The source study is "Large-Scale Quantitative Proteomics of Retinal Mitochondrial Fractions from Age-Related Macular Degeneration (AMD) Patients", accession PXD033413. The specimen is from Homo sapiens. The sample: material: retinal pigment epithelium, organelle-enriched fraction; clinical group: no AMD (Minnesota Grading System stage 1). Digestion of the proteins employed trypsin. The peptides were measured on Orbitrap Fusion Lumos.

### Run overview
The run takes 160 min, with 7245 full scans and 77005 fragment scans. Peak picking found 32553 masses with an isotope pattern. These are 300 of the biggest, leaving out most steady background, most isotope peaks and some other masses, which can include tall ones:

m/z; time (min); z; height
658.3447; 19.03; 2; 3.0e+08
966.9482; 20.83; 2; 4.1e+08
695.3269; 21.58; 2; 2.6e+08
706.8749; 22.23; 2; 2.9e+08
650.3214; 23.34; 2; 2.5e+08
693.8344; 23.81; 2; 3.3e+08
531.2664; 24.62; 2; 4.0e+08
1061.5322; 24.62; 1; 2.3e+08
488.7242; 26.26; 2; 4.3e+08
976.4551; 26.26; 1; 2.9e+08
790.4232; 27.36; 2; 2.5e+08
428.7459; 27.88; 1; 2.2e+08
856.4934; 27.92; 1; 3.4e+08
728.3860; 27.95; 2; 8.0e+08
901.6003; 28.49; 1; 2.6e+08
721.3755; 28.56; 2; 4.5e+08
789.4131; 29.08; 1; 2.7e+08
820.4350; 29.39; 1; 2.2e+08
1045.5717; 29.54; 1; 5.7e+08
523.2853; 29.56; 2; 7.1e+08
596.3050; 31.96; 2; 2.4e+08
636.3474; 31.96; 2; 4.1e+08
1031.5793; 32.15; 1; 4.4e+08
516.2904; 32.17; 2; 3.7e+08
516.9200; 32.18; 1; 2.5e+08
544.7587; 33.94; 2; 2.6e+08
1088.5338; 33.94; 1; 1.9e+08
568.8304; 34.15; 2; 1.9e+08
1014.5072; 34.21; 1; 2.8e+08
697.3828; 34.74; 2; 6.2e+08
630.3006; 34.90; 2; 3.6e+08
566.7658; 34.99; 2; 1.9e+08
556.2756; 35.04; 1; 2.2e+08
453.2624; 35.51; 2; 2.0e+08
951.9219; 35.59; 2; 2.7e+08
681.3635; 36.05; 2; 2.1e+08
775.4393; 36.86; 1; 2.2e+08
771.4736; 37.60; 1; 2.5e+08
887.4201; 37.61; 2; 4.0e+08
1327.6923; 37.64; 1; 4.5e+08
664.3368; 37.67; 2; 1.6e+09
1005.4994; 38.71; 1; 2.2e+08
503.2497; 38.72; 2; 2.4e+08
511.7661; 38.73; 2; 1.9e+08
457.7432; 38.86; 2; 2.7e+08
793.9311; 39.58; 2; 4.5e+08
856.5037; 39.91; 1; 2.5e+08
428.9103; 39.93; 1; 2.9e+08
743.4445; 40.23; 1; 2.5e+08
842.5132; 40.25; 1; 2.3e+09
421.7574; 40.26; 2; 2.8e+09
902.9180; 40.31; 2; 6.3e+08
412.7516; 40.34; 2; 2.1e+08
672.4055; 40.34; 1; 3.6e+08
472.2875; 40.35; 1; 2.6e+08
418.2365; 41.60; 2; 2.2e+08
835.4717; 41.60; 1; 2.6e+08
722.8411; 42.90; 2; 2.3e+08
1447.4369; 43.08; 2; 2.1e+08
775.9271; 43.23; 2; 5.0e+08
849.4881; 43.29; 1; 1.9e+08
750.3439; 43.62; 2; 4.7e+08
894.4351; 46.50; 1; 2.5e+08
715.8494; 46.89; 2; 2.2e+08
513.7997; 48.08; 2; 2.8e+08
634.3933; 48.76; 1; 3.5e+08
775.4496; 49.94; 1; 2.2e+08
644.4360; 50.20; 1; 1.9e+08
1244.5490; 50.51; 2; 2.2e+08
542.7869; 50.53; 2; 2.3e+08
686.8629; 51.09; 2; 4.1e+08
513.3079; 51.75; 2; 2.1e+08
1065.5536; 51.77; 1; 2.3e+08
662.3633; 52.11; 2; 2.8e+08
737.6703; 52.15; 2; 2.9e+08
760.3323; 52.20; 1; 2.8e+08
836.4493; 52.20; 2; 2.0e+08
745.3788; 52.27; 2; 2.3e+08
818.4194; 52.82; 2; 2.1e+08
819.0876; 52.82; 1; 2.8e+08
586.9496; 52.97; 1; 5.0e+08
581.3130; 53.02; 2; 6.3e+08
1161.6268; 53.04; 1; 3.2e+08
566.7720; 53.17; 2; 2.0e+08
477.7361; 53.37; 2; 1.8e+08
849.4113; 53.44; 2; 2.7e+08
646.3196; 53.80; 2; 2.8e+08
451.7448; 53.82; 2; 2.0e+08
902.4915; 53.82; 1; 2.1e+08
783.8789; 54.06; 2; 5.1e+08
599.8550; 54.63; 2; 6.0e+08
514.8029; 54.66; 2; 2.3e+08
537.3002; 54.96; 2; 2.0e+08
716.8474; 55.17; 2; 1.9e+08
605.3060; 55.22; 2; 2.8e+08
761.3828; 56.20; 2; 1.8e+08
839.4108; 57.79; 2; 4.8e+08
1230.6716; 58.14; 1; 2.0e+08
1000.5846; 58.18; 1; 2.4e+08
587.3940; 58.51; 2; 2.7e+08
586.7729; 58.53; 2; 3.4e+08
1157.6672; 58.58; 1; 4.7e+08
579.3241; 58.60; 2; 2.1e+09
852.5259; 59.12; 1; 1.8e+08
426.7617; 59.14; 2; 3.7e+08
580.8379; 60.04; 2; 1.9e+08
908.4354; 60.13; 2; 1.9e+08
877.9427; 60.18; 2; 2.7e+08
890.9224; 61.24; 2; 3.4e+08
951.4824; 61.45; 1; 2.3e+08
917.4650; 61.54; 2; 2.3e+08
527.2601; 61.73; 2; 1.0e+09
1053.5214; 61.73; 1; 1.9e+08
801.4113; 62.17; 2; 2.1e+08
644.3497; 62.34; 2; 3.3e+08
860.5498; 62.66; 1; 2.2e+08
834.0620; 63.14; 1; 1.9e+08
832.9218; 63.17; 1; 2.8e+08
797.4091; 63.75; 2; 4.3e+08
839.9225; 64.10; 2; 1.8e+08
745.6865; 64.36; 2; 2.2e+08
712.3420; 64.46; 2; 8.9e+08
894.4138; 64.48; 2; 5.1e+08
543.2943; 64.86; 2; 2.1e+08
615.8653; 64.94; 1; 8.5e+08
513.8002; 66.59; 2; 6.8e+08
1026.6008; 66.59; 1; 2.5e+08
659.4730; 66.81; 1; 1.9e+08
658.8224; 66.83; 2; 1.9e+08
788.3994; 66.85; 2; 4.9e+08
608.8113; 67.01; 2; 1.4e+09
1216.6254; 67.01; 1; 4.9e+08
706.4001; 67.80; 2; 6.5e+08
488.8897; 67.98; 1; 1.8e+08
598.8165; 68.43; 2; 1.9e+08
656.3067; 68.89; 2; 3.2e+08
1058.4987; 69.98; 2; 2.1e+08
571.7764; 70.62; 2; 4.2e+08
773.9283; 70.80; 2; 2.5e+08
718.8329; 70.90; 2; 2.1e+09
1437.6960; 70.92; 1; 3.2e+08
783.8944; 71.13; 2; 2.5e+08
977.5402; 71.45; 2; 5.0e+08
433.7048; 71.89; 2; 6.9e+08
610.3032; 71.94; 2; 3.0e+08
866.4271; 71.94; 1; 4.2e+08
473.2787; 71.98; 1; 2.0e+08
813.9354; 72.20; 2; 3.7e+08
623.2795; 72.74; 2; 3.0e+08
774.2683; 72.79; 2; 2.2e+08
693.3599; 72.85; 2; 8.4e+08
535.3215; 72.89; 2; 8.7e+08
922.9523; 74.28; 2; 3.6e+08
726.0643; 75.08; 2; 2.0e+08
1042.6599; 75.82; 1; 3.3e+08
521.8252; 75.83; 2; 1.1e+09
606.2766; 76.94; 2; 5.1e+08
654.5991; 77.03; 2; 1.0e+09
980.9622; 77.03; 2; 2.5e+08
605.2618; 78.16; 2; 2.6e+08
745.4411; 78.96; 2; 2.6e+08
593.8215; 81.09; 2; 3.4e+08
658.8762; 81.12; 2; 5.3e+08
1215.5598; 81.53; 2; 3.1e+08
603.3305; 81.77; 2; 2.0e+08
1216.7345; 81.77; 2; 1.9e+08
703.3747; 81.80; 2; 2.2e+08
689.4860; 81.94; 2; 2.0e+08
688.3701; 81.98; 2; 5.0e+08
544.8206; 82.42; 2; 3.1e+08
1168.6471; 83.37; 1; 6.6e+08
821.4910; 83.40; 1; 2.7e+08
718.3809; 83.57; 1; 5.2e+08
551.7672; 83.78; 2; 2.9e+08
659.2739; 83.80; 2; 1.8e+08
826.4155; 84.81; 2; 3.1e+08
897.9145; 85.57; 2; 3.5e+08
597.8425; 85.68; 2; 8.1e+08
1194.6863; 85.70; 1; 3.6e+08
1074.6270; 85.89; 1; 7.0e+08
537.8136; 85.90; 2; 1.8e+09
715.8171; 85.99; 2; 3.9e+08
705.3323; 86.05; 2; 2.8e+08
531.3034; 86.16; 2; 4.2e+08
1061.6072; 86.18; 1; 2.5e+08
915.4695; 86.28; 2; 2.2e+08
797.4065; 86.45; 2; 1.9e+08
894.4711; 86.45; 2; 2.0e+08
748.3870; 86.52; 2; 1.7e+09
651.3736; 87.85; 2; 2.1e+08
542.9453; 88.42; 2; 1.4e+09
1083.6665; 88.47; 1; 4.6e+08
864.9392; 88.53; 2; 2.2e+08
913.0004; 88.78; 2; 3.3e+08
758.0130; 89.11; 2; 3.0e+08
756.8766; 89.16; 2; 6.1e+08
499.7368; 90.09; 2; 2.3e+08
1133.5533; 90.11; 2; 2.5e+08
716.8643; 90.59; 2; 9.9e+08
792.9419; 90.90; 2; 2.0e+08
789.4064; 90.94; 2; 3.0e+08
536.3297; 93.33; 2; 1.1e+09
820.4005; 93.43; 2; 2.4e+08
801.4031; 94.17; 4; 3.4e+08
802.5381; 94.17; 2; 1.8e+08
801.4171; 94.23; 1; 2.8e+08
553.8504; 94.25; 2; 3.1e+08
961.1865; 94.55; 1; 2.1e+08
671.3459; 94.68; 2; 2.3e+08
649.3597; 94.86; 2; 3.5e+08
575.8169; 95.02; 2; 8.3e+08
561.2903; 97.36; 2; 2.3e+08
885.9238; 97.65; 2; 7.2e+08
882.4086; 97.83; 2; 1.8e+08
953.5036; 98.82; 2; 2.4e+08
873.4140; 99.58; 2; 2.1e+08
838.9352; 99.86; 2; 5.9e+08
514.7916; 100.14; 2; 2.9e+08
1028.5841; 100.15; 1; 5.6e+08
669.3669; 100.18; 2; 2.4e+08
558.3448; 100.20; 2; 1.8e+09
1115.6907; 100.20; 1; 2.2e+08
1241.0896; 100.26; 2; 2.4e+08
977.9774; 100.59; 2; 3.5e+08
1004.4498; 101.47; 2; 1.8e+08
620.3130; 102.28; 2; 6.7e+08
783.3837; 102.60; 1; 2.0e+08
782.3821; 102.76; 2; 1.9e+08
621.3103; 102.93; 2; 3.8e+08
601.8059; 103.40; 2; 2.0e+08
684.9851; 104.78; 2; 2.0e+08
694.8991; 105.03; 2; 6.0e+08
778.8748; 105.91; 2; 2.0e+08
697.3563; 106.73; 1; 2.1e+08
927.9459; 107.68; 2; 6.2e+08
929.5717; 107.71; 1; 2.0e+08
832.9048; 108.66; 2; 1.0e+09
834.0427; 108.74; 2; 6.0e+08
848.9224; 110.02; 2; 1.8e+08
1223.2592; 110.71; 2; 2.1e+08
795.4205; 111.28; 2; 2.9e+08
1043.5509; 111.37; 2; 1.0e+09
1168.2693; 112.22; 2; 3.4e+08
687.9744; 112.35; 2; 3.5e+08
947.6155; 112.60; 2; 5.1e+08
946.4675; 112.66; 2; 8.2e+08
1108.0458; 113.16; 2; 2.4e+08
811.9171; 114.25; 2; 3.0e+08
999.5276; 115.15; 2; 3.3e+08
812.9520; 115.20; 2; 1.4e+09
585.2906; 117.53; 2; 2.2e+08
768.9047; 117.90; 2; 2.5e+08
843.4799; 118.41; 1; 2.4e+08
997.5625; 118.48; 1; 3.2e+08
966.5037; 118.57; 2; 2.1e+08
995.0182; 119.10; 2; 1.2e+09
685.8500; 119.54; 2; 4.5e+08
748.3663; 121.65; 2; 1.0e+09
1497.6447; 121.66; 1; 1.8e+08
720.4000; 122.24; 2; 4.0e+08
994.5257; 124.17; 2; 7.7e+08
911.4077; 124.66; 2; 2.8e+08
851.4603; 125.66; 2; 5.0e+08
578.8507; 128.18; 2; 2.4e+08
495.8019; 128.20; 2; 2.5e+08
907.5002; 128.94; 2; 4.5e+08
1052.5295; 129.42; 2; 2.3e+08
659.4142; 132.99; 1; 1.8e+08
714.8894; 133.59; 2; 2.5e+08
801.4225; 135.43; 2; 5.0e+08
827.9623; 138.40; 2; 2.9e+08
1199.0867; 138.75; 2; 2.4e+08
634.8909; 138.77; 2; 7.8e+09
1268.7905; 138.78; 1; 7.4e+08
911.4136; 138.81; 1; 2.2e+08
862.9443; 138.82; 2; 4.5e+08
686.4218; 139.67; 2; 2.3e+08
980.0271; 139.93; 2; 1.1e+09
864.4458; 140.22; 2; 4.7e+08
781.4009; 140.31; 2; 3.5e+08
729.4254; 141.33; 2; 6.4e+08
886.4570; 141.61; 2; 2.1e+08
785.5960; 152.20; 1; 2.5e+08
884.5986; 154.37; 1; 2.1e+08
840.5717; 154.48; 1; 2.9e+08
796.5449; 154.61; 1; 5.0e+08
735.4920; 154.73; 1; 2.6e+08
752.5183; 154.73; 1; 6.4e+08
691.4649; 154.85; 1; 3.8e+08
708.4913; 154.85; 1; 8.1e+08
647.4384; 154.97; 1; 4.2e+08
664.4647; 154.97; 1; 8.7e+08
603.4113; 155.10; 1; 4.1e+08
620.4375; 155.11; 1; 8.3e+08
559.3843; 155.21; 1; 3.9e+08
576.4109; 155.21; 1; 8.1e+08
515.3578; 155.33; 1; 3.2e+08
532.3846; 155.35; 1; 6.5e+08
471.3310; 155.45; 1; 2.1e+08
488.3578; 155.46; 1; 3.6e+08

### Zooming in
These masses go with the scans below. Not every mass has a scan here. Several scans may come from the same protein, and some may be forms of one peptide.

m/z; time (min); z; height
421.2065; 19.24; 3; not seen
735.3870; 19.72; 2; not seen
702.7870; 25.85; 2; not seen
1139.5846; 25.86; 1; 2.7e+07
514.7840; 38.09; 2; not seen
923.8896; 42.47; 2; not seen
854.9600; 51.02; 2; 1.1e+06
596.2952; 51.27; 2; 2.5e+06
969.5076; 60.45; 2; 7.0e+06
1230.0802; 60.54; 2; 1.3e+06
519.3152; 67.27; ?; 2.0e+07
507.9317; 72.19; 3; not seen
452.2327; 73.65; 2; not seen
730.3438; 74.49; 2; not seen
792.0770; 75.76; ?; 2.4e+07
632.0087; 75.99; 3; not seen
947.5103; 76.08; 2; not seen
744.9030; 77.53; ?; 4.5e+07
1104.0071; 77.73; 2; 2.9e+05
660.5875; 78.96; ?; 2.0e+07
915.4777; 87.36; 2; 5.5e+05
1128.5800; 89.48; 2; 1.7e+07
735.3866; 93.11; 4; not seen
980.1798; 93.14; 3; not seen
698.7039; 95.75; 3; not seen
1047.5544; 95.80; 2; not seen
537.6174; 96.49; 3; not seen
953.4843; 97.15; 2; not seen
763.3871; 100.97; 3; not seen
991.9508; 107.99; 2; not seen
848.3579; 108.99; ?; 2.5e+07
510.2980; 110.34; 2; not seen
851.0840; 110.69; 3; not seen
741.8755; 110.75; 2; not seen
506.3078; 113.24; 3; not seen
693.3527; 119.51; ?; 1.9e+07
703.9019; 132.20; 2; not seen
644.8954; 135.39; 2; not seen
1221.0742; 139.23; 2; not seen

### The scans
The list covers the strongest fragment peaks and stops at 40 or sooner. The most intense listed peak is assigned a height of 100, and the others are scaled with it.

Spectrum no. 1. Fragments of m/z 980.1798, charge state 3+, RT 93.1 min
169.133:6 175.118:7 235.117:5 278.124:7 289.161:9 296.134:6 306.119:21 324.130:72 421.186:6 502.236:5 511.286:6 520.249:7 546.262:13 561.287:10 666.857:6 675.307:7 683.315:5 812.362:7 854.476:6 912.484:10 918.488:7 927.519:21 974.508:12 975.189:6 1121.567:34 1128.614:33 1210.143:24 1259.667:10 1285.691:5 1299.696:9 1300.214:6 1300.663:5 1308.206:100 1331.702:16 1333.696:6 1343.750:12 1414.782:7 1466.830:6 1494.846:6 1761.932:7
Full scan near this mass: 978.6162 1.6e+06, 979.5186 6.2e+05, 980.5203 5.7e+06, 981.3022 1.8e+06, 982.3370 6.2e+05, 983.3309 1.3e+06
Peak identities: y1 at 175.118 | y2 at 289.161 | y5 at 546.262 | y6 at 675.307 | y7 at 812.362 | y10 at 1121.567 | y10++ at 561.287 | y16 at 1761.932 | y20++ at 1128.614 | y21++ at 1210.143 | y22++ at 1259.667 | y23++ at 1308.206 | b3 at 324.130 | b4 at 421.186 | b5 at 520.249 | b6 at 683.315 | y23-NH3++ at 1299.696 | b3-H2O at 306.119 | b5-H2O at 502.236 | a3 at 296.134 | parent-NH3+++ at 974.508 | HP internal at 235.117
Candidate peptides: {"EGHPVYPQLRPGYIPIPVLHEGAENR": 0.90}
Source protein: BAG family molecular chaperone regulator 3 (BAG3, O95817)

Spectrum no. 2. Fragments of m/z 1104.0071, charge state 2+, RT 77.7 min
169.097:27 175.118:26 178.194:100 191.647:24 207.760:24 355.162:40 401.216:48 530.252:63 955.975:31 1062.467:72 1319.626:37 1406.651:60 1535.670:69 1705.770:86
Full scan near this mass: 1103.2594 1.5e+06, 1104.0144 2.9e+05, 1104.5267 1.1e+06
Peak identities: y1 at 175.118 | y3 at 401.216 | y4 at 530.252 | y10 at 1062.467 | y13 at 1319.626 | y14 at 1406.651 | y15 at 1535.670 | y17 at 1705.770 | b4 at 355.162 | PA internal at 169.097
Candidate peptides: {"ADPAFGLESSGIAGTTSDEPER": 0.90}
Source protein: SWI/SNF complex subunit SMARCC2 (SMARCC2, Q8TAQ2)

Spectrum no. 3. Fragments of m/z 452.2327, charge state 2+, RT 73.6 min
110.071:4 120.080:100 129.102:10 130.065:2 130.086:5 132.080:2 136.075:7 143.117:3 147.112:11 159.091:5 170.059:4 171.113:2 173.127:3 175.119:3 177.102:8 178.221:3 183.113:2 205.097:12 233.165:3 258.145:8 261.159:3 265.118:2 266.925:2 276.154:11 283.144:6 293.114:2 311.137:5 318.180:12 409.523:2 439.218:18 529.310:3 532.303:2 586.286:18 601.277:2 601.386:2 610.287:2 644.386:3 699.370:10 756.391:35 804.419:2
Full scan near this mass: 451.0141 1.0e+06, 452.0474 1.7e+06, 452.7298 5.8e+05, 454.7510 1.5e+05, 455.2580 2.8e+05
Peak identities: y1 at 147.112 | y2 at 276.154 | y3 at 439.218 | y4 at 586.286 | y5 at 699.370 | y6 at 756.391 | b2 at 205.097 | b3 at 318.180 | y1-H2O at 129.102 | y1-NH3 at 130.086 | y2-H2O at 258.145 | a2 at 177.102 | GL-CO internal at 143.117 | GL internal at 171.113 | LF-CO internal at 233.165 | LF internal at 261.159 | YE-CO internal at 265.118 | FY-CO internal at 283.144 | YE internal at 293.114 | FY internal at 311.137 | imm(F) at 120.080 | imm(Y) at 136.075
Candidate peptides: {"FGLFYEK": 0.99}
Source protein: Lysosome membrane protein 2 (SCARB2, Q14108)

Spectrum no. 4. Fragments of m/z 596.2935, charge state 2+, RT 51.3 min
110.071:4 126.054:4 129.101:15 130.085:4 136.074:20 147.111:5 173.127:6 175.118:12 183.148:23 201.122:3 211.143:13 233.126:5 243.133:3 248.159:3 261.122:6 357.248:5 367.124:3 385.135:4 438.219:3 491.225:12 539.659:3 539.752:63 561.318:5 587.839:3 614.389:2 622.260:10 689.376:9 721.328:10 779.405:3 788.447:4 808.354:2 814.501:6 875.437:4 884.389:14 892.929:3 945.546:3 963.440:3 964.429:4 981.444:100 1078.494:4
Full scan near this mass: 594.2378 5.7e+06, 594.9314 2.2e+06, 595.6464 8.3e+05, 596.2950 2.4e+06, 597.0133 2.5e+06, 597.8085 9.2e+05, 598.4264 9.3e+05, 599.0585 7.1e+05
Peak identities: y1 at 175.118 | y5 at 622.260 | y6 at 721.328 | y7 at 884.389 | y8 at 981.444 | y8++ at 491.225 | y9 at 1078.494 | y9++ at 539.752 | b2 at 211.143 | y8-H2O at 963.440 | a2 at 183.148 | PY-CO internal at 233.126 | PY internal at 261.122 | imm(Y) at 136.074
Candidate peptides: {"LPPYVSNMDR": 0.99}
Source protein: WD repeat-containing protein 91 (WDR91, A4D1P6)

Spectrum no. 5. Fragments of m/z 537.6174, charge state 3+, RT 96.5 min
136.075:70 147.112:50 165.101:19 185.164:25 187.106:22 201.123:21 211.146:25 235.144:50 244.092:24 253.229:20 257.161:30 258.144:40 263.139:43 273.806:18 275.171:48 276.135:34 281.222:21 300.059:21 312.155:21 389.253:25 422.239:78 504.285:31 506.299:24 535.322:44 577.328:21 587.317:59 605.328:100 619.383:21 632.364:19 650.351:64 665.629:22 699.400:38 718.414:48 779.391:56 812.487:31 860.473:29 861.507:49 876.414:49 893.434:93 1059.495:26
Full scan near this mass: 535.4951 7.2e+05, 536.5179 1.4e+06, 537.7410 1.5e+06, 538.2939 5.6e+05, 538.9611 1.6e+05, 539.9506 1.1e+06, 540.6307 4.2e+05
Peak identities: y1 at 147.112 | y2 at 275.171 | y3 at 422.239 | y4 at 535.322 | y5 at 650.351 | y6 at 779.391 | y7 at 893.434 | b3 at 389.253 | b4 at 504.285 | b5 at 605.328 | b6 at 718.414 | y2-H2O at 257.161 | y2-NH3 at 258.144 | y7-NH3 at 876.414 | b5-H2O at 587.317 | b9-NH3 at 1059.495 | NE internal at 244.092 | FQ internal at 276.135
Candidate peptides: {"KLFDTLNEDLFQK": 0.99}
Source protein: Heat shock 70 kDa protein 13 (HSPA13, P48723)

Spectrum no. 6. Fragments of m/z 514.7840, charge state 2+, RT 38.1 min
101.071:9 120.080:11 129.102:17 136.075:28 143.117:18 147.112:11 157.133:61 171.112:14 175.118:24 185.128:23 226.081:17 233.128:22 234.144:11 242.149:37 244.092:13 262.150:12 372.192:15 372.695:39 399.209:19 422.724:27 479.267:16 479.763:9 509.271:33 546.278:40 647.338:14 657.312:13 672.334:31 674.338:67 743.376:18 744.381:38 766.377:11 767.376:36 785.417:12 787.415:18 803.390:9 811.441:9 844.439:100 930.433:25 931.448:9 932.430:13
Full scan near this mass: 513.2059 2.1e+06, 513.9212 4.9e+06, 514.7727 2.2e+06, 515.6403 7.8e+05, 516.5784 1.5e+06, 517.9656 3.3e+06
Peak identities: y1 at 175.118 | y2 at 262.150 | y3 at 399.209 | y4 at 546.278 | y5 at 674.338 | y6 at 787.415 | y7 at 844.439 | y7++ at 422.724 | y8++ at 479.267 | b2 at 185.128 | b3 at 242.149 | y5-NH3 at 657.312 | a2 at 157.133 | LG-CO internal at 143.117 | LG internal at 171.112 | imm(Q) at 101.071 | imm(F) at 120.080
Candidate peptides: {"ALGLQFHSR": 0.99}
Source protein: Mitochondrial import inner membrane translocase subunit TIM44 (TIMM44, O43615)

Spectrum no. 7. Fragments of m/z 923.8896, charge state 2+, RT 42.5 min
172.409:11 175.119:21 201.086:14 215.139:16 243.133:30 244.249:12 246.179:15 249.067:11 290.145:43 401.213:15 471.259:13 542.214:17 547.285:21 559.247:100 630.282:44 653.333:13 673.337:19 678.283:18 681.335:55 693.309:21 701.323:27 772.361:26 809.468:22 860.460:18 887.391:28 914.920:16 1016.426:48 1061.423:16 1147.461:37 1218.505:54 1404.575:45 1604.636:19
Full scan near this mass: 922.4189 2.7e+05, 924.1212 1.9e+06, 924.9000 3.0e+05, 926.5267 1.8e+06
Peak identities: y1 at 175.119 | y2 at 290.145 | y5 at 559.247 | y6 at 630.282 | y7 at 701.323 | y8 at 772.361 | y9 at 887.391 | y10 at 1016.426 | y11 at 1147.461 | y12 at 1218.505 | y14 at 1404.575 | y16 at 1604.636 | b2 at 243.133 | y5-NH3 at 542.214 | a2 at 215.139 | EA internal at 201.086
Candidate peptides: {"LEAEGEAMEDAAAPGDDR": 0.99}
Source protein: Isoform 2 of NADH dehydrogenase [ubiquinone] flavoprotein 3, mitochondrial (NDUFV3, P56181-2)

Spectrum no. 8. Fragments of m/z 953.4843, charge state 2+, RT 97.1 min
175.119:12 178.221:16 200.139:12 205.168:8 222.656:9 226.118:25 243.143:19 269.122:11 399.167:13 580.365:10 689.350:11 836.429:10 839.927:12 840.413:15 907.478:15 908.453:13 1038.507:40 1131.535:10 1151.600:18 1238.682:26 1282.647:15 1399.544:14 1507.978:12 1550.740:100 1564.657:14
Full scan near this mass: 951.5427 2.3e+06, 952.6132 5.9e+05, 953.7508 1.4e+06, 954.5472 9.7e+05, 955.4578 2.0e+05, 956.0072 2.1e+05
Peak identities: y1 at 175.119 | y6 at 689.350 | y7 at 836.429 | y8 at 907.478 | y9 at 1038.507 | y10 at 1151.600 | y11 at 1282.647 | y14 at 1550.740 | y15++ at 839.927 | a2 at 200.139
Candidate peptides: {"INKPGNMIMAFSNLAER": 0.99}
Source protein: Ubiquitin conjugation factor E4 A (UBE4A, Q14139)

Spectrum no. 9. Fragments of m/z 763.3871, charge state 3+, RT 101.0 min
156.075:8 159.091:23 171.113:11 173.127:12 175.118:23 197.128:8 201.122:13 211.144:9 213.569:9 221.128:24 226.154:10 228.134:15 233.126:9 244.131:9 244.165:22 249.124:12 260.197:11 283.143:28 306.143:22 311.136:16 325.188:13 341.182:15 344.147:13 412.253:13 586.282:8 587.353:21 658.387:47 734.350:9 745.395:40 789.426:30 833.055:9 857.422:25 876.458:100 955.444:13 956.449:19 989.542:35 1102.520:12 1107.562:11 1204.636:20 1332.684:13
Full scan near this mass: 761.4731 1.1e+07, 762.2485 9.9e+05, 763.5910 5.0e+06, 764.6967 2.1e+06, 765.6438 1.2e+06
Peak identities: y1 at 175.118 | y5 at 587.353 | y6 at 658.387 | y7 at 789.426 | y8 at 876.458 | y9 at 989.542 | y11 at 1204.636 | y12 at 1332.684 | b11++ at 586.282 | LDD internal at 344.147
Candidate peptides: {"AALDDQDKVQSQLSMAEAVLR": 0.90}
Source protein: FYVE and coiled-coil domain-containing protein 1 (FYCO1, Q9BQS8)

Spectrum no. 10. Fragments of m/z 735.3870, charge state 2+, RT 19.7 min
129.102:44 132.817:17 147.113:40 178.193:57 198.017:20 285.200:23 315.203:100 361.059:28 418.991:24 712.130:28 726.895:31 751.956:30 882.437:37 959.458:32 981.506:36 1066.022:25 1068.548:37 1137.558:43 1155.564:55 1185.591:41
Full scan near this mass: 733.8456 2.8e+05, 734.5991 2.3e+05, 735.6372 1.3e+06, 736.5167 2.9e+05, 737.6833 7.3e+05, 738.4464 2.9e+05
Peak identities: y1 at 147.113 | y3 at 315.203 | y11 at 1185.591 | b2 at 285.200 | b7 at 882.437 | b8 at 981.506 | b9 at 1068.548 | b10 at 1155.564 | y1-H2O at 129.102 | b10-H2O at 1137.558
Candidate peptides: {"KRPEQQDVSSPAK": 0.99}
Source protein: Serine/threonine-protein kinase WNK2 (WNK2, Q9Y3S1)

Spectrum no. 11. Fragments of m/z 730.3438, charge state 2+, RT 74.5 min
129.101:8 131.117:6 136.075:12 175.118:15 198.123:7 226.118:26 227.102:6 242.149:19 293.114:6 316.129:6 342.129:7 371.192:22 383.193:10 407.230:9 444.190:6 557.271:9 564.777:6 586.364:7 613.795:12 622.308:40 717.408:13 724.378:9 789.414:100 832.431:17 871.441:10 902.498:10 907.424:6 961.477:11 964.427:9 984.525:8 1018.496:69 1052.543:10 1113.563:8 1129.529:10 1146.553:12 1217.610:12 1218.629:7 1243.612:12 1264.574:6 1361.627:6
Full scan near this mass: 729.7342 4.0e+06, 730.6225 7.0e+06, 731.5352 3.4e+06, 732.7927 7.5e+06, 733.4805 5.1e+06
Peak identities: y1 at 175.118 | y5 at 586.364 | y6 at 717.408 | y7 at 832.431 | y8 at 961.477 | y9 at 1018.496 | y10 at 1146.553 | y11 at 1243.612 | y11++ at 622.308 | y10-NH3 at 1129.529 | y10-H2O++ at 564.777 | y11-NH3++ at 613.795
Candidate peptides: {"DTPQGEDMLNAIR": 0.99}
Source protein: Protein MTSS 1 (MTSS1, O43312)
Probable second peptide in the scan: IQEWIPPSTPYK/2 at m/z 729.88, with b2 at 242.149 | b3 at 371.192 | y3 at 407.230 | b4 at 557.271 | y7 at 789.414 | y8 at 902.498 | b9 at 1052.543 | y10 at 1217.610

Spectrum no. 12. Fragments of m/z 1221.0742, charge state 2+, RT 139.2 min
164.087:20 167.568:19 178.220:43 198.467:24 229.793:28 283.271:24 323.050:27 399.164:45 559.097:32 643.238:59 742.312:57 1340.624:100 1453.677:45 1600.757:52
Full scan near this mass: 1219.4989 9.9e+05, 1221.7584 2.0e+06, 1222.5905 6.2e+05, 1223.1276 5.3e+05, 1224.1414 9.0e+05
Peak identities: y13 at 1340.624 | y15 at 1600.757 | b4 at 399.164 | b6 at 643.238 | b7 at 742.312 | b14-H2O at 1453.677
Candidate peptides: {"C[Pyro-carbamidomethyl]LAAEDVVFIGPDTHAIQAMGDK": 0.35, "another sequence or form": 0.65}
Source protein: Propionyl-CoA carboxylase alpha chain, mitochondrial (PCCA, P05165), if the peptide is right

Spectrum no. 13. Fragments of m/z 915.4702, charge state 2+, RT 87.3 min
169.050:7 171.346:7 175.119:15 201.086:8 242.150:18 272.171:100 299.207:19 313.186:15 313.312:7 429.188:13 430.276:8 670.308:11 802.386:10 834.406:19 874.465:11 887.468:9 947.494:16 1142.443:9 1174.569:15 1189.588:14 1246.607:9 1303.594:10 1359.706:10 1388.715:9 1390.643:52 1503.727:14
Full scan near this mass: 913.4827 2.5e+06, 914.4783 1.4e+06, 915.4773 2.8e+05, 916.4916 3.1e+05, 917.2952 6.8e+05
Peak identities: y1 at 175.119 | y2 at 272.171 | y7 at 834.406 | y8 at 947.494 | y12 at 1388.715 | b2 at 242.150 | b3 at 313.186 | AE internal at 201.086
Candidate peptides: {"LQAEAQELLGYQVDPR": 0.90}
Source protein: Large ribosomal subunit protein mL64 (GADD45GIP1, Q8TAE8)

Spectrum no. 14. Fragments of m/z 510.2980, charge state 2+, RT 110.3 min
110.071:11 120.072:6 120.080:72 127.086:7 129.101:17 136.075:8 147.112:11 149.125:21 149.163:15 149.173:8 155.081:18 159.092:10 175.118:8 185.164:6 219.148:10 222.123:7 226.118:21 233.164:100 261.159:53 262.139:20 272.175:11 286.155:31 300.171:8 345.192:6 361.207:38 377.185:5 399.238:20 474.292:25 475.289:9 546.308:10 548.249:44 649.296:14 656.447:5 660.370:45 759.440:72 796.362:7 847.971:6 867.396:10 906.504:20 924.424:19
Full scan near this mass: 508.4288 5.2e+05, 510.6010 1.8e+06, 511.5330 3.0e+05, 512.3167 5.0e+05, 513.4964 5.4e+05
Peak identities: y1 at 147.112 | y2 at 262.139 | y3 at 361.207 | y4 at 474.292 | y5 at 660.370 | y6 at 759.440 | y7 at 906.504 | b2 at 261.159 | b4 at 546.308 | y1-H2O at 129.101 | a2 at 233.164 | WI-CO internal at 272.175 | VW internal at 286.155 | WI internal at 300.171 | VWI internal at 399.238 | imm(F) at 120.080 | imm(W) at 159.092
Candidate peptides: {"LFVWIVDK": 0.99}
Source protein: Unconventional myosin-VIIa (MYO7A, Q13402)

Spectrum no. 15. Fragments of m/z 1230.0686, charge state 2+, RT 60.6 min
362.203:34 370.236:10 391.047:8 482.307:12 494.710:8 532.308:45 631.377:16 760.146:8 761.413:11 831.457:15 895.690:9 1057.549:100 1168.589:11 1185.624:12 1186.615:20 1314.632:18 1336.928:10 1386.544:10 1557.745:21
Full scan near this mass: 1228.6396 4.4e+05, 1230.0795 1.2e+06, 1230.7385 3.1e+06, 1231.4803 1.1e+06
Peak identities: y3 at 362.203 | y5 at 532.308 | y6 at 631.377 | y8 at 831.457 | y10 at 1057.549 | y11 at 1185.624 | y14 at 1557.745 | y11-NH3 at 1168.589
Candidate peptides: {"LDVNSNC[Carbamidomethyl]VNEEQPEAEVGISQK": 0.90}
Source protein: Ankyrin repeat and MYND domain-containing protein 2 (ANKMY2, Q8IV38)

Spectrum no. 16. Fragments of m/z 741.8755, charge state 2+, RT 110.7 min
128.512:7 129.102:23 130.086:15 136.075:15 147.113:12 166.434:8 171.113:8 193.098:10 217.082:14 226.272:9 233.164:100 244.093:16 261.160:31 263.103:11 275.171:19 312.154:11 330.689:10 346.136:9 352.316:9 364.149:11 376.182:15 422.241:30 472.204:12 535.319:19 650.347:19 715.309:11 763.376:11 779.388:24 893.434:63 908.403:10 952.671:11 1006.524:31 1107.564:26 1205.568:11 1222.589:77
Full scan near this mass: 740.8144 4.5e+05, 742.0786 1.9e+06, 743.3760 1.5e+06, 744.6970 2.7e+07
Compared with scan 5, this peptide measures about 128.09 Da lighter. The peaks in common include that scan's y1, y2, y3, y4, y5, y6 and y7. Moved by the same mass: that scan's b3 to 261.160 (b2 here), b4 to 376.182 (b3 here).
Peak identities: y1 at 147.113 | y2 at 275.171 | y3 at 422.241 | y4 at 535.319 | y5 at 650.347 | y6 at 779.388 | y7 at 893.434 | y8 at 1006.524 | y9 at 1107.564 | y10 at 1222.589 | b2 at 261.160 | b3 at 376.182 | y1-H2O at 129.102 | y1-NH3 at 130.086 | y10-NH3 at 1205.568 | a2 at 233.164 | DT internal at 217.082 | NE internal at 244.093 | FD internal at 263.103 | FDT internal at 364.149 | LNED internal at 472.204
Candidate peptides: {"LFDTLNEDLFQK": 0.99}
Source protein: Heat shock 70 kDa protein 13 (HSPA13, P48723)

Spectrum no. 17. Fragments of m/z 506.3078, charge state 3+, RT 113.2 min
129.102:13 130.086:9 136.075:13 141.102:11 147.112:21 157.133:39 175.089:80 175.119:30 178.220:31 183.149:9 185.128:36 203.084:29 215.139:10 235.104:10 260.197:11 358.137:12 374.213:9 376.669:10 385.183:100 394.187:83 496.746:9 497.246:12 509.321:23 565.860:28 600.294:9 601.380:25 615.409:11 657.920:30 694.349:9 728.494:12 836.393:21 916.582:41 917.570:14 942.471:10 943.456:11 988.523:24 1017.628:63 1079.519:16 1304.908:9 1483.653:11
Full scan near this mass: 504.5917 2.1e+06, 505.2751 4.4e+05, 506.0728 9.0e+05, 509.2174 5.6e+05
Peak identities: y1 at 147.112 | y2 at 260.197 | y5 at 615.409 | y6 at 728.494 | y8 at 916.582 | y9 at 1017.628 | y9++ at 509.321 | y10++ at 565.860 | y11++ at 601.380 | y12++ at 657.920 | b2 at 203.084 | y1-H2O at 129.102 | y1-NH3 at 130.086 | a2 at 175.089 | LA-CO internal at 157.133 | LA internal at 185.128 | LT internal at 215.139
Candidate peptides: {"AMLALTSTLNKLIK": 0.99}
Source protein: Protein OS-9 (OS9, Q13438)

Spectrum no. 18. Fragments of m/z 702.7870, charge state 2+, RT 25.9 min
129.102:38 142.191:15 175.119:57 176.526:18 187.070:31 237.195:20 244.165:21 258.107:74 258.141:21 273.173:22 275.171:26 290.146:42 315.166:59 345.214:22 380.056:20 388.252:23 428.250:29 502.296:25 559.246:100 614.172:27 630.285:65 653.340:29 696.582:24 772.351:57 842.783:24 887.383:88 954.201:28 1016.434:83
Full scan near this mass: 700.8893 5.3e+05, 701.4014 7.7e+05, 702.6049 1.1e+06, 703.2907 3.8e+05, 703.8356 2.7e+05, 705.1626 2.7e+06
Against scan 7, the neutral mass is about 442.21 Da lighter. Recurring here: that scan's y1, y2, y5, y6, y8, y9 and y10.
Peak identities: y1 at 175.119 | y2 at 290.146 | y5 at 559.246 | y6 at 630.285 | y8 at 772.351 | y9 at 887.383 | y10 at 1016.434 | b2 at 187.070 | b3 at 258.107
Candidate peptides: {"GEAMEDAAAPGDDR": 0.99}
Source protein: Isoform 2 of NADH dehydrogenase [ubiquinone] flavoprotein 3, mitochondrial (NDUFV3, P56181-2)

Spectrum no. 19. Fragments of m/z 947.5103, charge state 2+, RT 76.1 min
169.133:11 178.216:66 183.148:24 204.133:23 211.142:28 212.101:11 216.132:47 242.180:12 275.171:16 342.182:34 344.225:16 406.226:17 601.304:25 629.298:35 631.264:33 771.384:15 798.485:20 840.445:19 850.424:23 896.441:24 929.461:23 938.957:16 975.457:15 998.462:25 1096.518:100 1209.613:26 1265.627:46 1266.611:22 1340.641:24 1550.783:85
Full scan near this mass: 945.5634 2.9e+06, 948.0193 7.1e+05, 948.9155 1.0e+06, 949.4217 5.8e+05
Peak identities: y4 at 406.226 | y10 at 1096.518 | y11 at 1209.613 | y12 at 1340.641 | y14 at 1550.783 | b2 at 216.132 | b3 at 344.225 | b7 at 798.485 | PIM internal at 342.182
Candidate peptides: {"SKKPIMLPVTFMDGTTK": 0.90}
Source protein: Unconventional myosin-VIIa (MYO7A, Q13402)
Probable second peptide in the scan: YGLSAHPVAPQMFGYAGK/2 at m/z 947.47, with y2 at 204.133 | y3 at 275.171 | b6 at 629.298 | y9 at 998.462 | y12 at 1265.627

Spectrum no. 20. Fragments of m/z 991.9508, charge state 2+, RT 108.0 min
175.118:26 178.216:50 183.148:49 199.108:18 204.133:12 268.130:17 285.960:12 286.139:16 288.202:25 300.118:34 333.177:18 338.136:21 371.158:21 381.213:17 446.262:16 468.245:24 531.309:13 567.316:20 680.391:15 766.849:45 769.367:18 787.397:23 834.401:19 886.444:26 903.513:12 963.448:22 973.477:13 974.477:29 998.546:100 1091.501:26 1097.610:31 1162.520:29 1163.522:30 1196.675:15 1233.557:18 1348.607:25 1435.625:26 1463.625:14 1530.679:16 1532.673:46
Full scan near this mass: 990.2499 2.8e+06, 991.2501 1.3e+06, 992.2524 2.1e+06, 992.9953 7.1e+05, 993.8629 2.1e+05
Peak identities: y3 at 333.177 | y4 at 446.262 | y7 at 834.401 | y8 at 963.448 | y9 at 1091.501 | y10 at 1162.520 | y11 at 1233.557 | y12 at 1348.607 | y13 at 1435.625 | y14 at 1532.673 | y14++ at 766.849 | b3 at 338.136 | PSD internal at 300.118 | PSDA internal at 371.158 | y10 M+1 at 1163.522
Candidate peptides: {"[Gln->pyro-Glu]-QEPIPSDAAQEMQELGEK": 0.99}
Source protein: FYVE and coiled-coil domain-containing protein 1 (FYCO1, Q9BQS8)

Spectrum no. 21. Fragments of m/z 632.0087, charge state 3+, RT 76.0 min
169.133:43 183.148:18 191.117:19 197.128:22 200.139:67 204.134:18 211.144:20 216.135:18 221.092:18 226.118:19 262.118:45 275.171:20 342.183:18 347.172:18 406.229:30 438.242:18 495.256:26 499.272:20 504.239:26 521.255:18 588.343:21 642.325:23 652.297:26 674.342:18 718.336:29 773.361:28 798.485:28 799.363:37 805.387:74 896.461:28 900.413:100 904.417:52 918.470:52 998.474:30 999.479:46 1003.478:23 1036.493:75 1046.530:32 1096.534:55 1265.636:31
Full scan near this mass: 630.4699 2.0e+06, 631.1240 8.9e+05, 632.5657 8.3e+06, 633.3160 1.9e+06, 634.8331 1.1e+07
The same neutral mass as scan 19, in a different charge state and at about the same time. Recurring here: scan 19's b2, b7, y4 and y10.
Peak identities: y4 at 406.229 | y5 at 521.255 | y6 at 652.297 | y7 at 799.363 | y8 at 900.413 | y9 at 999.479 | y10 at 1096.534 | b2 at 216.135 | b7 at 798.485 | PIM internal at 342.183
Candidate peptides: {"SKKPIMLPVTFMDGTTK": 0.99}
Source protein: Unconventional myosin-VIIa (MYO7A, Q13402)
Probable second peptide in the scan: YGLSAHPVAPQMFGYAGK/3 at m/z 631.98, with y2 at 204.134 | b2 at 221.092 | y3 at 275.171 | y5 at 495.256 | y6 at 642.325 | y7 at 773.361 | b9 at 896.461 | y9 at 998.474 | y12 at 1265.636

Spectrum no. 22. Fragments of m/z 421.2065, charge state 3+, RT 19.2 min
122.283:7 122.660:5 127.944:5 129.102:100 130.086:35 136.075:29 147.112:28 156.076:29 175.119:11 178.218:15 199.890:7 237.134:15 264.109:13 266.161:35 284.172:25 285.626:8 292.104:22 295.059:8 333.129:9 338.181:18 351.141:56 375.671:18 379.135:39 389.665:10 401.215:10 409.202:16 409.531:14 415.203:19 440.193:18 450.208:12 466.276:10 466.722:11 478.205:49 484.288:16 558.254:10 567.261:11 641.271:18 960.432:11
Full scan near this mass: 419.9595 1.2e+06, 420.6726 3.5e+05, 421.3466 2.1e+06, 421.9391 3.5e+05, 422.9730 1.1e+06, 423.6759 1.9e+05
Peak identities: y1 at 147.112 | y2 at 284.172 | y4 at 484.288 | b4 at 379.135 | b5 at 478.205 | b6 at 641.271 | b7++ at 389.665 | b8++ at 440.193 | b10++ at 558.254 | y1-H2O at 129.102 | y1-NH3 at 130.086 | y2-H2O at 266.161 | y4-H2O at 466.276 | b9-H2O at 960.432 | a4 at 351.141 | a5 at 450.208 | parent-H2O+++ at 415.203 | HV internal at 237.134 | D[Dehydrated]GH internal at 292.104 | HTV internal at 338.181 | imm(Y) at 136.075
Candidate peptides: {"SD[Dehydrated]GHVYHTVHK": 0.65, "S[Dehydrated]DGHVYHTVHK": 0.25}
Too few site-determining ions to place the modification firmly.
Source protein: Sodium-dependent phosphate transporter 2 (SLC20A2, Q08357)

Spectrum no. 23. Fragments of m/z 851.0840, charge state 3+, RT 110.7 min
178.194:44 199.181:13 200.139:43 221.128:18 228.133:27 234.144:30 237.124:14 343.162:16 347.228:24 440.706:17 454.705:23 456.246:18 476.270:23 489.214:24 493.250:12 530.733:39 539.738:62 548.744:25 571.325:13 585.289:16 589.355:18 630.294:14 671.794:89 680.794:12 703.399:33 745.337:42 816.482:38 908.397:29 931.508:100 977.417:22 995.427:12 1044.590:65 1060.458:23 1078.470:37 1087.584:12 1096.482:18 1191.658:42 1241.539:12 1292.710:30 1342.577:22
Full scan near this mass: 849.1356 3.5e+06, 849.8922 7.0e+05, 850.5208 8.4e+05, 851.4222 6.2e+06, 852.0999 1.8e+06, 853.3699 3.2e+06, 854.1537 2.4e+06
Peak identities: y2 at 234.144 | y3 at 347.228 | y4 at 476.270 | y5 at 589.355 | y6 at 703.399 | y7 at 816.482 | y8 at 931.508 | y9 at 1044.590 | y10 at 1191.658 | y11 at 1292.710 | b2 at 228.133 | b4 at 493.250 | b6 at 745.337 | b7 at 908.397 | b7++ at 454.705 | b8 at 995.427 | b9 at 1096.482 | b9++ at 548.744 | b11++ at 680.794 | b8-H2O at 977.417 | b8-H2O++ at 489.214 | b9-H2O at 1078.470 | b9-H2O++ at 539.738 | b10-H2O at 1241.539 | b11-H2O at 1342.577 | b11-H2O++ at 671.794 | a2 at 200.139 | DLN internal at 343.162 | LDLN internal at 456.246
Candidate peptides: {"NLQHHDYSTYTFLDLNLELSK": 0.99}
Source protein: Isoform 2 of NADH dehydrogenase [ubiquinone] flavoprotein 3, mitochondrial (NDUFV3, P56181-2) (or a close relative)

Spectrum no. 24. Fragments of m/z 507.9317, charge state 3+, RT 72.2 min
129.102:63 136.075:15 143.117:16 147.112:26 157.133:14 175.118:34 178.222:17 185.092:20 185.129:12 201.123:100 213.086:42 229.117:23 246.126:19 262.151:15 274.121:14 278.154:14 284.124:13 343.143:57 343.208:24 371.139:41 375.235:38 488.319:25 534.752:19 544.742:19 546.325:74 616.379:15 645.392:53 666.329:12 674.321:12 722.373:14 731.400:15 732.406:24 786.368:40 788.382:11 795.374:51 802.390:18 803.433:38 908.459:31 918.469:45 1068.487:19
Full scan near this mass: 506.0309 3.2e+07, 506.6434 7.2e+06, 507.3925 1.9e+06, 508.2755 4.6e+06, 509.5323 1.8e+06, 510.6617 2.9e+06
Peak identities: y1 at 175.118 | y6 at 666.329 | y7 at 795.374 | y8 at 908.459 | y9 at 1068.487 | y9++ at 534.752 | a2 at 129.102
Candidate peptides: {"GVIALC[Carbamidomethyl]IED[Dehydrated]GSIHR": 0.30, "GVIALC[Carbamidomethyl]IEDGS[Dehydrated]IHR": 0.10, "another sequence or form": 0.60}
Too few site-determining ions to place the modification firmly.
Source protein: Succinate dehydrogenase [ubiquinone] flavoprotein subunit, mitochondrial (SDHA, P31040), if the peptide is right

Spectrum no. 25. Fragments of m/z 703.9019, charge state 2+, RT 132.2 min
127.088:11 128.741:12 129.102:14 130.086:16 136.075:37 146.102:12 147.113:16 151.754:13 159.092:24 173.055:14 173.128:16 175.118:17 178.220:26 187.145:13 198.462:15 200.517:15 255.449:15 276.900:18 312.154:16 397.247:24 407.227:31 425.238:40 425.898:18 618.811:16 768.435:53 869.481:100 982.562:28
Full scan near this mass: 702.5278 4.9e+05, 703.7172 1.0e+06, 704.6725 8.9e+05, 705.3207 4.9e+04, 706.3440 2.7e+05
Peak identities: y1 at 147.113 | y7 at 768.435 | y8 at 869.481 | y9 at 982.562 | b3 at 312.154 | b4 at 425.238 | y1-H2O at 129.102 | y1-NH3 at 130.086 | b4-H2O at 407.227
Candidate peptides: {"[Gln->pyro-Glu]-QISLLTSAVNHLK": 0.90}
Source protein: EF-hand calcium-binding domain-containing protein 14 (EFCAB14, O75071)

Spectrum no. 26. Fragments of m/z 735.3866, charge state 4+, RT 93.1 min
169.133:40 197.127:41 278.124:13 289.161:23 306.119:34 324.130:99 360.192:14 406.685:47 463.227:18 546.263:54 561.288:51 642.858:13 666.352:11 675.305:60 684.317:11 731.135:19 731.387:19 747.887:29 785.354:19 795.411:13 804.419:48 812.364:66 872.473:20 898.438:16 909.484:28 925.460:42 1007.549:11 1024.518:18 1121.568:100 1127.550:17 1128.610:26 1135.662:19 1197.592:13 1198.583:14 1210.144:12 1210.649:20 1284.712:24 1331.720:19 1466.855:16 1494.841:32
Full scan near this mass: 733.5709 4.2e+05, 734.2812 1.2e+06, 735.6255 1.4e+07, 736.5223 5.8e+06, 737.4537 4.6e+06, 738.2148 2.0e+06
The same neutral mass as scan 1, at another charge and at about the same time. Recurring here: scan 1's y2, y5, y6, y7, y10, y10++, y20++ and y21++.
Peak identities: y2 at 289.161 | y5 at 546.263 | y6 at 675.305 | y7 at 812.364 | y7++ at 406.685 | y8++ at 463.227 | y9 at 1024.518 | y10 at 1121.568 | y10++ at 561.288 | y20++ at 1128.610 | y21++ at 1210.144 | y23+++ at 872.473 | b3 at 324.130 | b12++ at 666.352 | b14++ at 804.419 | b16++ at 909.484 | b18++ at 1007.549 | b3-H2O at 306.119 | b14-H2O++ at 795.411 | parent-NH3++++ at 731.135 | PV-CO internal at 169.133 | PV internal at 197.127 | PVY internal at 360.192 | parent-NH3++++ M+1 at 731.387 | y21++ M+1 at 1210.649
Candidate peptides: {"EGHPVYPQLRPGYIPIPVLHEGAENR": 0.99}
Source protein: BAG family molecular chaperone regulator 3 (BAG3, O95817)

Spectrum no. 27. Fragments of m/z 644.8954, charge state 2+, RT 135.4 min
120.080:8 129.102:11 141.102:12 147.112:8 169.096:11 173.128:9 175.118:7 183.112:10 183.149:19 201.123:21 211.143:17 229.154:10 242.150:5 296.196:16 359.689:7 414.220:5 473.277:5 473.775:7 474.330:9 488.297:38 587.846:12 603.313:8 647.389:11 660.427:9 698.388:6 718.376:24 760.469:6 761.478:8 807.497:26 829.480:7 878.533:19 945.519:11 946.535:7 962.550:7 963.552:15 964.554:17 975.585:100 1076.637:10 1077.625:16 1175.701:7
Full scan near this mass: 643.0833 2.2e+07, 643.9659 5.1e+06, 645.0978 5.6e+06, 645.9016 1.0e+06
Peak identities: y1 at 147.112 | y4 at 474.330 | y6 at 660.427 | y7 at 807.497 | y8 at 878.533 | y9 at 975.585 | y9++ at 488.297 | y11 at 1175.701 | b2 at 201.123 | y1-H2O at 129.102 | b2-H2O at 183.112 | b3-H2O at 296.196 | b7-H2O at 698.388 | a2 at 173.128 | PA-CO internal at 141.102 | PA internal at 169.096 | IP-CO internal at 183.149 | IP internal at 211.143 | PAFSVT internal at 603.313 | imm(F) at 120.080
Candidate peptides: {"ISIPAFSVTLIK": 0.99}
Source protein: GRAM domain-containing protein 2B (GRAMD2B, Q96HH9)

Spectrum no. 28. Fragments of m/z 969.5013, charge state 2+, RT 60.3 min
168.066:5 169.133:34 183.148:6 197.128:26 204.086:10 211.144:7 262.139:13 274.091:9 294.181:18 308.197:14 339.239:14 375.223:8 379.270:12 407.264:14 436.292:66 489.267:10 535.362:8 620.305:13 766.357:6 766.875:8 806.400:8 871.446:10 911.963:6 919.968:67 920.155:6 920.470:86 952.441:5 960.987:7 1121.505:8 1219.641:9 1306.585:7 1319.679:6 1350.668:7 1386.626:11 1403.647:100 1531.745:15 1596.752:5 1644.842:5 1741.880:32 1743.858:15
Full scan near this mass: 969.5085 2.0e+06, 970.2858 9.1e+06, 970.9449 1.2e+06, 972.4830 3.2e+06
Peak identities: y2 at 262.139 | y3 at 375.223 | y4 at 489.267 | y5 at 620.305 | y7 at 806.400 | y10 at 1121.505 | y12 at 1306.585 | y13 at 1403.647 | y14 at 1531.745 | y15 at 1644.842 | y16 at 1741.880 | y16++ at 871.446 | y17++ at 919.968 | b2 at 197.128 | b3 at 294.181 | b4 at 407.264 | b5 at 535.362 | b12 at 1219.641 | y13-NH3 at 1386.626 | a2 at 169.133 | a4 at 379.270 | parent-NH3++ at 960.987 | PI-CO internal at 183.148 | PI internal at 211.144 | PPI internal at 308.197 | PIK internal at 339.239 | PPIK internal at 436.292 | y17++ M+1 at 920.470
Candidate peptides: {"VPPIKPNAGEESVMNLDK": 0.99}
Source protein: Succinate dehydrogenase [ubiquinone] flavoprotein subunit, mitochondrial (SDHA, P31040)

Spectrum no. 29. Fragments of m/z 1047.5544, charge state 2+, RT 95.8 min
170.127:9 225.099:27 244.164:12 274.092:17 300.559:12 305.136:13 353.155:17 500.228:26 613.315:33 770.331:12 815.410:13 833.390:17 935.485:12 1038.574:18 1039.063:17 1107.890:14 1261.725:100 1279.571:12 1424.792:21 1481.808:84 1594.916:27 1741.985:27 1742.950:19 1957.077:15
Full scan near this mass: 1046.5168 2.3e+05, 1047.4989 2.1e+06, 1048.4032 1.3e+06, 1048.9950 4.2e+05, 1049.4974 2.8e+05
Peak identities: y10 at 1261.725 | y11 at 1424.792 | y12 at 1481.808 | y13 at 1594.916 | y14 at 1741.985 | y16 at 1957.077 | b2 at 225.099 | b3 at 353.155 | b4 at 500.228 | b5 at 613.315 | b7 at 833.390 | parent-H2O++ at 1038.574 | parent-NH3++ at 1039.063
Candidate peptides: {"HSQFIGYPITLYLEKER": 0.45, "HSQFLGYPITLYLEKER": 0.45}
Leucine and isoleucine cannot be told apart here.
Source protein: Heat shock protein HSP 90-beta (HSP90AB1, P08238) (or a close relative)

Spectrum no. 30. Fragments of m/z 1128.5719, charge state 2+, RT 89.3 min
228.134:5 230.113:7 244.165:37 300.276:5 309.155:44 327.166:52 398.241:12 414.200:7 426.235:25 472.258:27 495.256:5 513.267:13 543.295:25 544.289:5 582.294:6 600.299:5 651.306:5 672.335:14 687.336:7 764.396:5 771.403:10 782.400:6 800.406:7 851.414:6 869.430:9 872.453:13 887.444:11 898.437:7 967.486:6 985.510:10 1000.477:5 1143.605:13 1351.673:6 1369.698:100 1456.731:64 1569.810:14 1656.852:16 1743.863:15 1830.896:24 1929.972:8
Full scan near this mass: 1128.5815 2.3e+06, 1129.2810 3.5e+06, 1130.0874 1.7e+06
Peak identities: y2 at 244.165 | y4 at 472.258 | y5 at 543.295 | y6 at 672.335 | y7 at 771.403 | y8 at 872.453 | y11 at 1143.605 | y13 at 1369.698 | y14 at 1456.731 | y15 at 1569.810 | y16 at 1656.852 | y17 at 1743.863 | y18 at 1830.896 | y19 at 1929.972 | b3 at 327.166 | b4 at 426.235 | b5 at 513.267 | b6 at 600.299 | b7 at 687.336 | b8 at 800.406 | b9 at 887.444 | y13-H2O at 1351.673 | b3-H2O at 309.155 | b5-H2O at 495.256 | b6-H2O at 582.294 | b8-H2O at 782.400 | b9-H2O at 869.430 | b10-NH3 at 967.486 | a4 at 398.241 | QV internal at 228.134 | TQ internal at 230.113
Candidate peptides: {"PTQVSSSLSPEGTLTVEAPMPK": 0.99}
Source protein: Heat shock protein beta-1 (HSPB1, P04792)

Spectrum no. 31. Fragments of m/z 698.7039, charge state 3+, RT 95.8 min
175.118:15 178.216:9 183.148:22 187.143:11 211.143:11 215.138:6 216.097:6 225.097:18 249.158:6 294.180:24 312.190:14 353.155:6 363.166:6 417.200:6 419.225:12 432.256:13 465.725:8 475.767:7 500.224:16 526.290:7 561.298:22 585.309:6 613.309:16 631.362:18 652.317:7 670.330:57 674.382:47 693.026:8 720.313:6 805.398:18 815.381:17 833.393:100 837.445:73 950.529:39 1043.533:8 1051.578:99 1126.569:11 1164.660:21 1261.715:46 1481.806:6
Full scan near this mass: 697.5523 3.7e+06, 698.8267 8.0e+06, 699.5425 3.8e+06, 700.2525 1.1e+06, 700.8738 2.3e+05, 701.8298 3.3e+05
Peak identities: y1 at 175.118 | y3 at 432.256 | y4 at 561.298 | y5 at 674.382 | y6 at 837.445 | y6++ at 419.225 | y7 at 950.529 | y7++ at 475.767 | y8 at 1051.578 | y8++ at 526.290 | y9 at 1164.660 | y10 at 1261.715 | y10++ at 631.362 | y12 at 1481.806 | b2 at 225.097 | b3 at 353.155 | b4 at 500.224 | b5 at 613.309 | b6 at 670.330 | b7 at 833.393 | b7++ at 417.200 | b8++ at 465.725 | b9 at 1043.533 | b6-H2O at 652.317 | b7-H2O at 815.381 | b10-H2O at 1126.569 | a7 at 805.398 | parent-NH3+++ at 693.026 | PI-CO internal at 183.148 | IT-CO internal at 187.143 | PI internal at 211.143 | IT internal at 215.138 | SQ internal at 216.097 | PIT-H2O internal at 294.180 | PIT internal at 312.190 | SQF internal at 363.166
Candidate peptides: {"HSQFIGYPITLYLEKER": 0.50, "HSQFLGYPITLYLEKER": 0.50}
Leucine and isoleucine cannot be told apart here.
Source protein: Heat shock protein HSP 90-beta (HSP90AB1, P08238) (or a close relative)

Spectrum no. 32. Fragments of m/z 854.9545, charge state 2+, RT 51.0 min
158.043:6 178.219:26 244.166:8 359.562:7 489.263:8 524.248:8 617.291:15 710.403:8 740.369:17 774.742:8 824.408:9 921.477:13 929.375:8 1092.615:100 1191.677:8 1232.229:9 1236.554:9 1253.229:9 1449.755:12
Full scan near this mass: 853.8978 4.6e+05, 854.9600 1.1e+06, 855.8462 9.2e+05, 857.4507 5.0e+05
Peak identities: y6 at 710.403 | y10 at 1092.615 | y11 at 1191.677 | y13 at 1449.755 | b5 at 617.291
Candidate peptides: {"MKEEVPTALVEAHVR": 0.90}
Source protein: SWI/SNF complex subunit SMARCC2 (SMARCC2, Q8TAQ2)

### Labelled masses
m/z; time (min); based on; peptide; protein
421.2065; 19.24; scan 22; SD[Dehydrated]GHVYHTVHK (site uncertain); SLC20A2
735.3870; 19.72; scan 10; KRPEQQDVSSPAK; WNK2
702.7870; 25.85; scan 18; GEAMEDAAAPGDDR; NDUFV3
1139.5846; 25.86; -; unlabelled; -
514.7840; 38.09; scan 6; ALGLQFHSR; TIMM44
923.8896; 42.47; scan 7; LEAEGEAMEDAAAPGDDR; NDUFV3
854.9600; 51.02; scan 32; MKEEVPTALVEAHVR; SMARCC2
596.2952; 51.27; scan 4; LPPYVSNMDR; WDR91
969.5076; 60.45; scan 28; VPPIKPNAGEESVMNLDK; SDHA
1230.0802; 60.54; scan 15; LDVNSNC[Carbamidomethyl]VNEEQPEAEVGISQK; ANKMY2
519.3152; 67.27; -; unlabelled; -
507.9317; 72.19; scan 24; GVIALC[Carbamidomethyl]IED[Dehydrated]GSIHR (only a guess); SDHA, if the peptide is right
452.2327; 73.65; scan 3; FGLFYEK; SCARB2
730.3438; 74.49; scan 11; DTPQGEDMLNAIR; MTSS1
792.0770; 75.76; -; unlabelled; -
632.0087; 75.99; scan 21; SKKPIMLPVTFMDGTTK; MYO7A
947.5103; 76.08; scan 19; SKKPIMLPVTFMDGTTK; MYO7A
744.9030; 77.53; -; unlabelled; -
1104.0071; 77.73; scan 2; ADPAFGLESSGIAGTTSDEPER; SMARCC2
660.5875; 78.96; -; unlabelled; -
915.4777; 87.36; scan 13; LQAEAQELLGYQVDPR; GADD45GIP1
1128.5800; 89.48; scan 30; PTQVSSSLSPEGTLTVEAPMPK; HSPB1
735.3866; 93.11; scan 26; EGHPVYPQLRPGYIPIPVLHEGAENR; BAG3
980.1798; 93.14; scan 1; EGHPVYPQLRPGYIPIPVLHEGAENR; BAG3
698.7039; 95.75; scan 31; HSQFIGYPITLYLEKER (I or L uncertain); HSP90AB1 (or a close relative)
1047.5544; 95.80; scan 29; HSQFIGYPITLYLEKER (I or L uncertain); HSP90AB1 (or a close relative)
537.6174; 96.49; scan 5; KLFDTLNEDLFQK; HSPA13
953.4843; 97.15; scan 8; INKPGNMIMAFSNLAER; UBE4A
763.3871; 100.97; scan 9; AALDDQDKVQSQLSMAEAVLR; FYCO1
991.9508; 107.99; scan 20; [Gln->pyro-Glu]-QEPIPSDAAQEMQELGEK; FYCO1
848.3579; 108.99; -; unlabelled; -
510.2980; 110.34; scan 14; LFVWIVDK; MYO7A
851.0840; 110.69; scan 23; NLQHHDYSTYTFLDLNLELSK; NDUFV3 (or a close relative)
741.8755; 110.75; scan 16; LFDTLNEDLFQK; HSPA13
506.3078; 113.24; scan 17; AMLALTSTLNKLIK; OS9
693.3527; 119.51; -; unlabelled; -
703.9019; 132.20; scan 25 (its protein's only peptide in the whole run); [Gln->pyro-Glu]-QISLLTSAVNHLK; EFCAB14 (rests on one peptide)
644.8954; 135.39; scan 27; ISIPAFSVTLIK; GRAMD2B
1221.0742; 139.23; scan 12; C[Pyro-carbamidomethyl]LAAEDVVFIGPDTHAIQAMGDK (only a guess); PCCA, if the peptide is right

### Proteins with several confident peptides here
- Scans 2 and 32: 2 peptides of SWI/SNF complex subunit SMARCC2 (SMARCC2, Q8TAQ2). These scans cover residues 703-717 and 729-750 of its 1214 residues.
- Scans 5 and 16: 2 peptides of Heat shock 70 kDa protein 13 (HSPA13, P48723). These scans cover residues 368-380 of its 471 residues.
- Scans 7, 18 and 23: 3 peptides of Isoform 2 of NADH dehydrogenase [ubiquinone] flavoprotein 3, mitochondrial (NDUFV3, P56181-2). These scans cover residues 400-417 and 438-458 of its 473 residues. 1 of the peptides could also come from a close relative.
- Scans 9 and 20: 2 peptides of FYVE and coiled-coil domain-containing protein 1 (FYCO1, Q9BQS8). These scans cover residues 389-406 and 801-821 of its 1478 residues.
- Scans 14, 19 and 21: 2 peptides of Unconventional myosin-VIIa (MYO7A, Q13402). These scans cover residues 406-413 and 1254-1270 of its 2215 residues.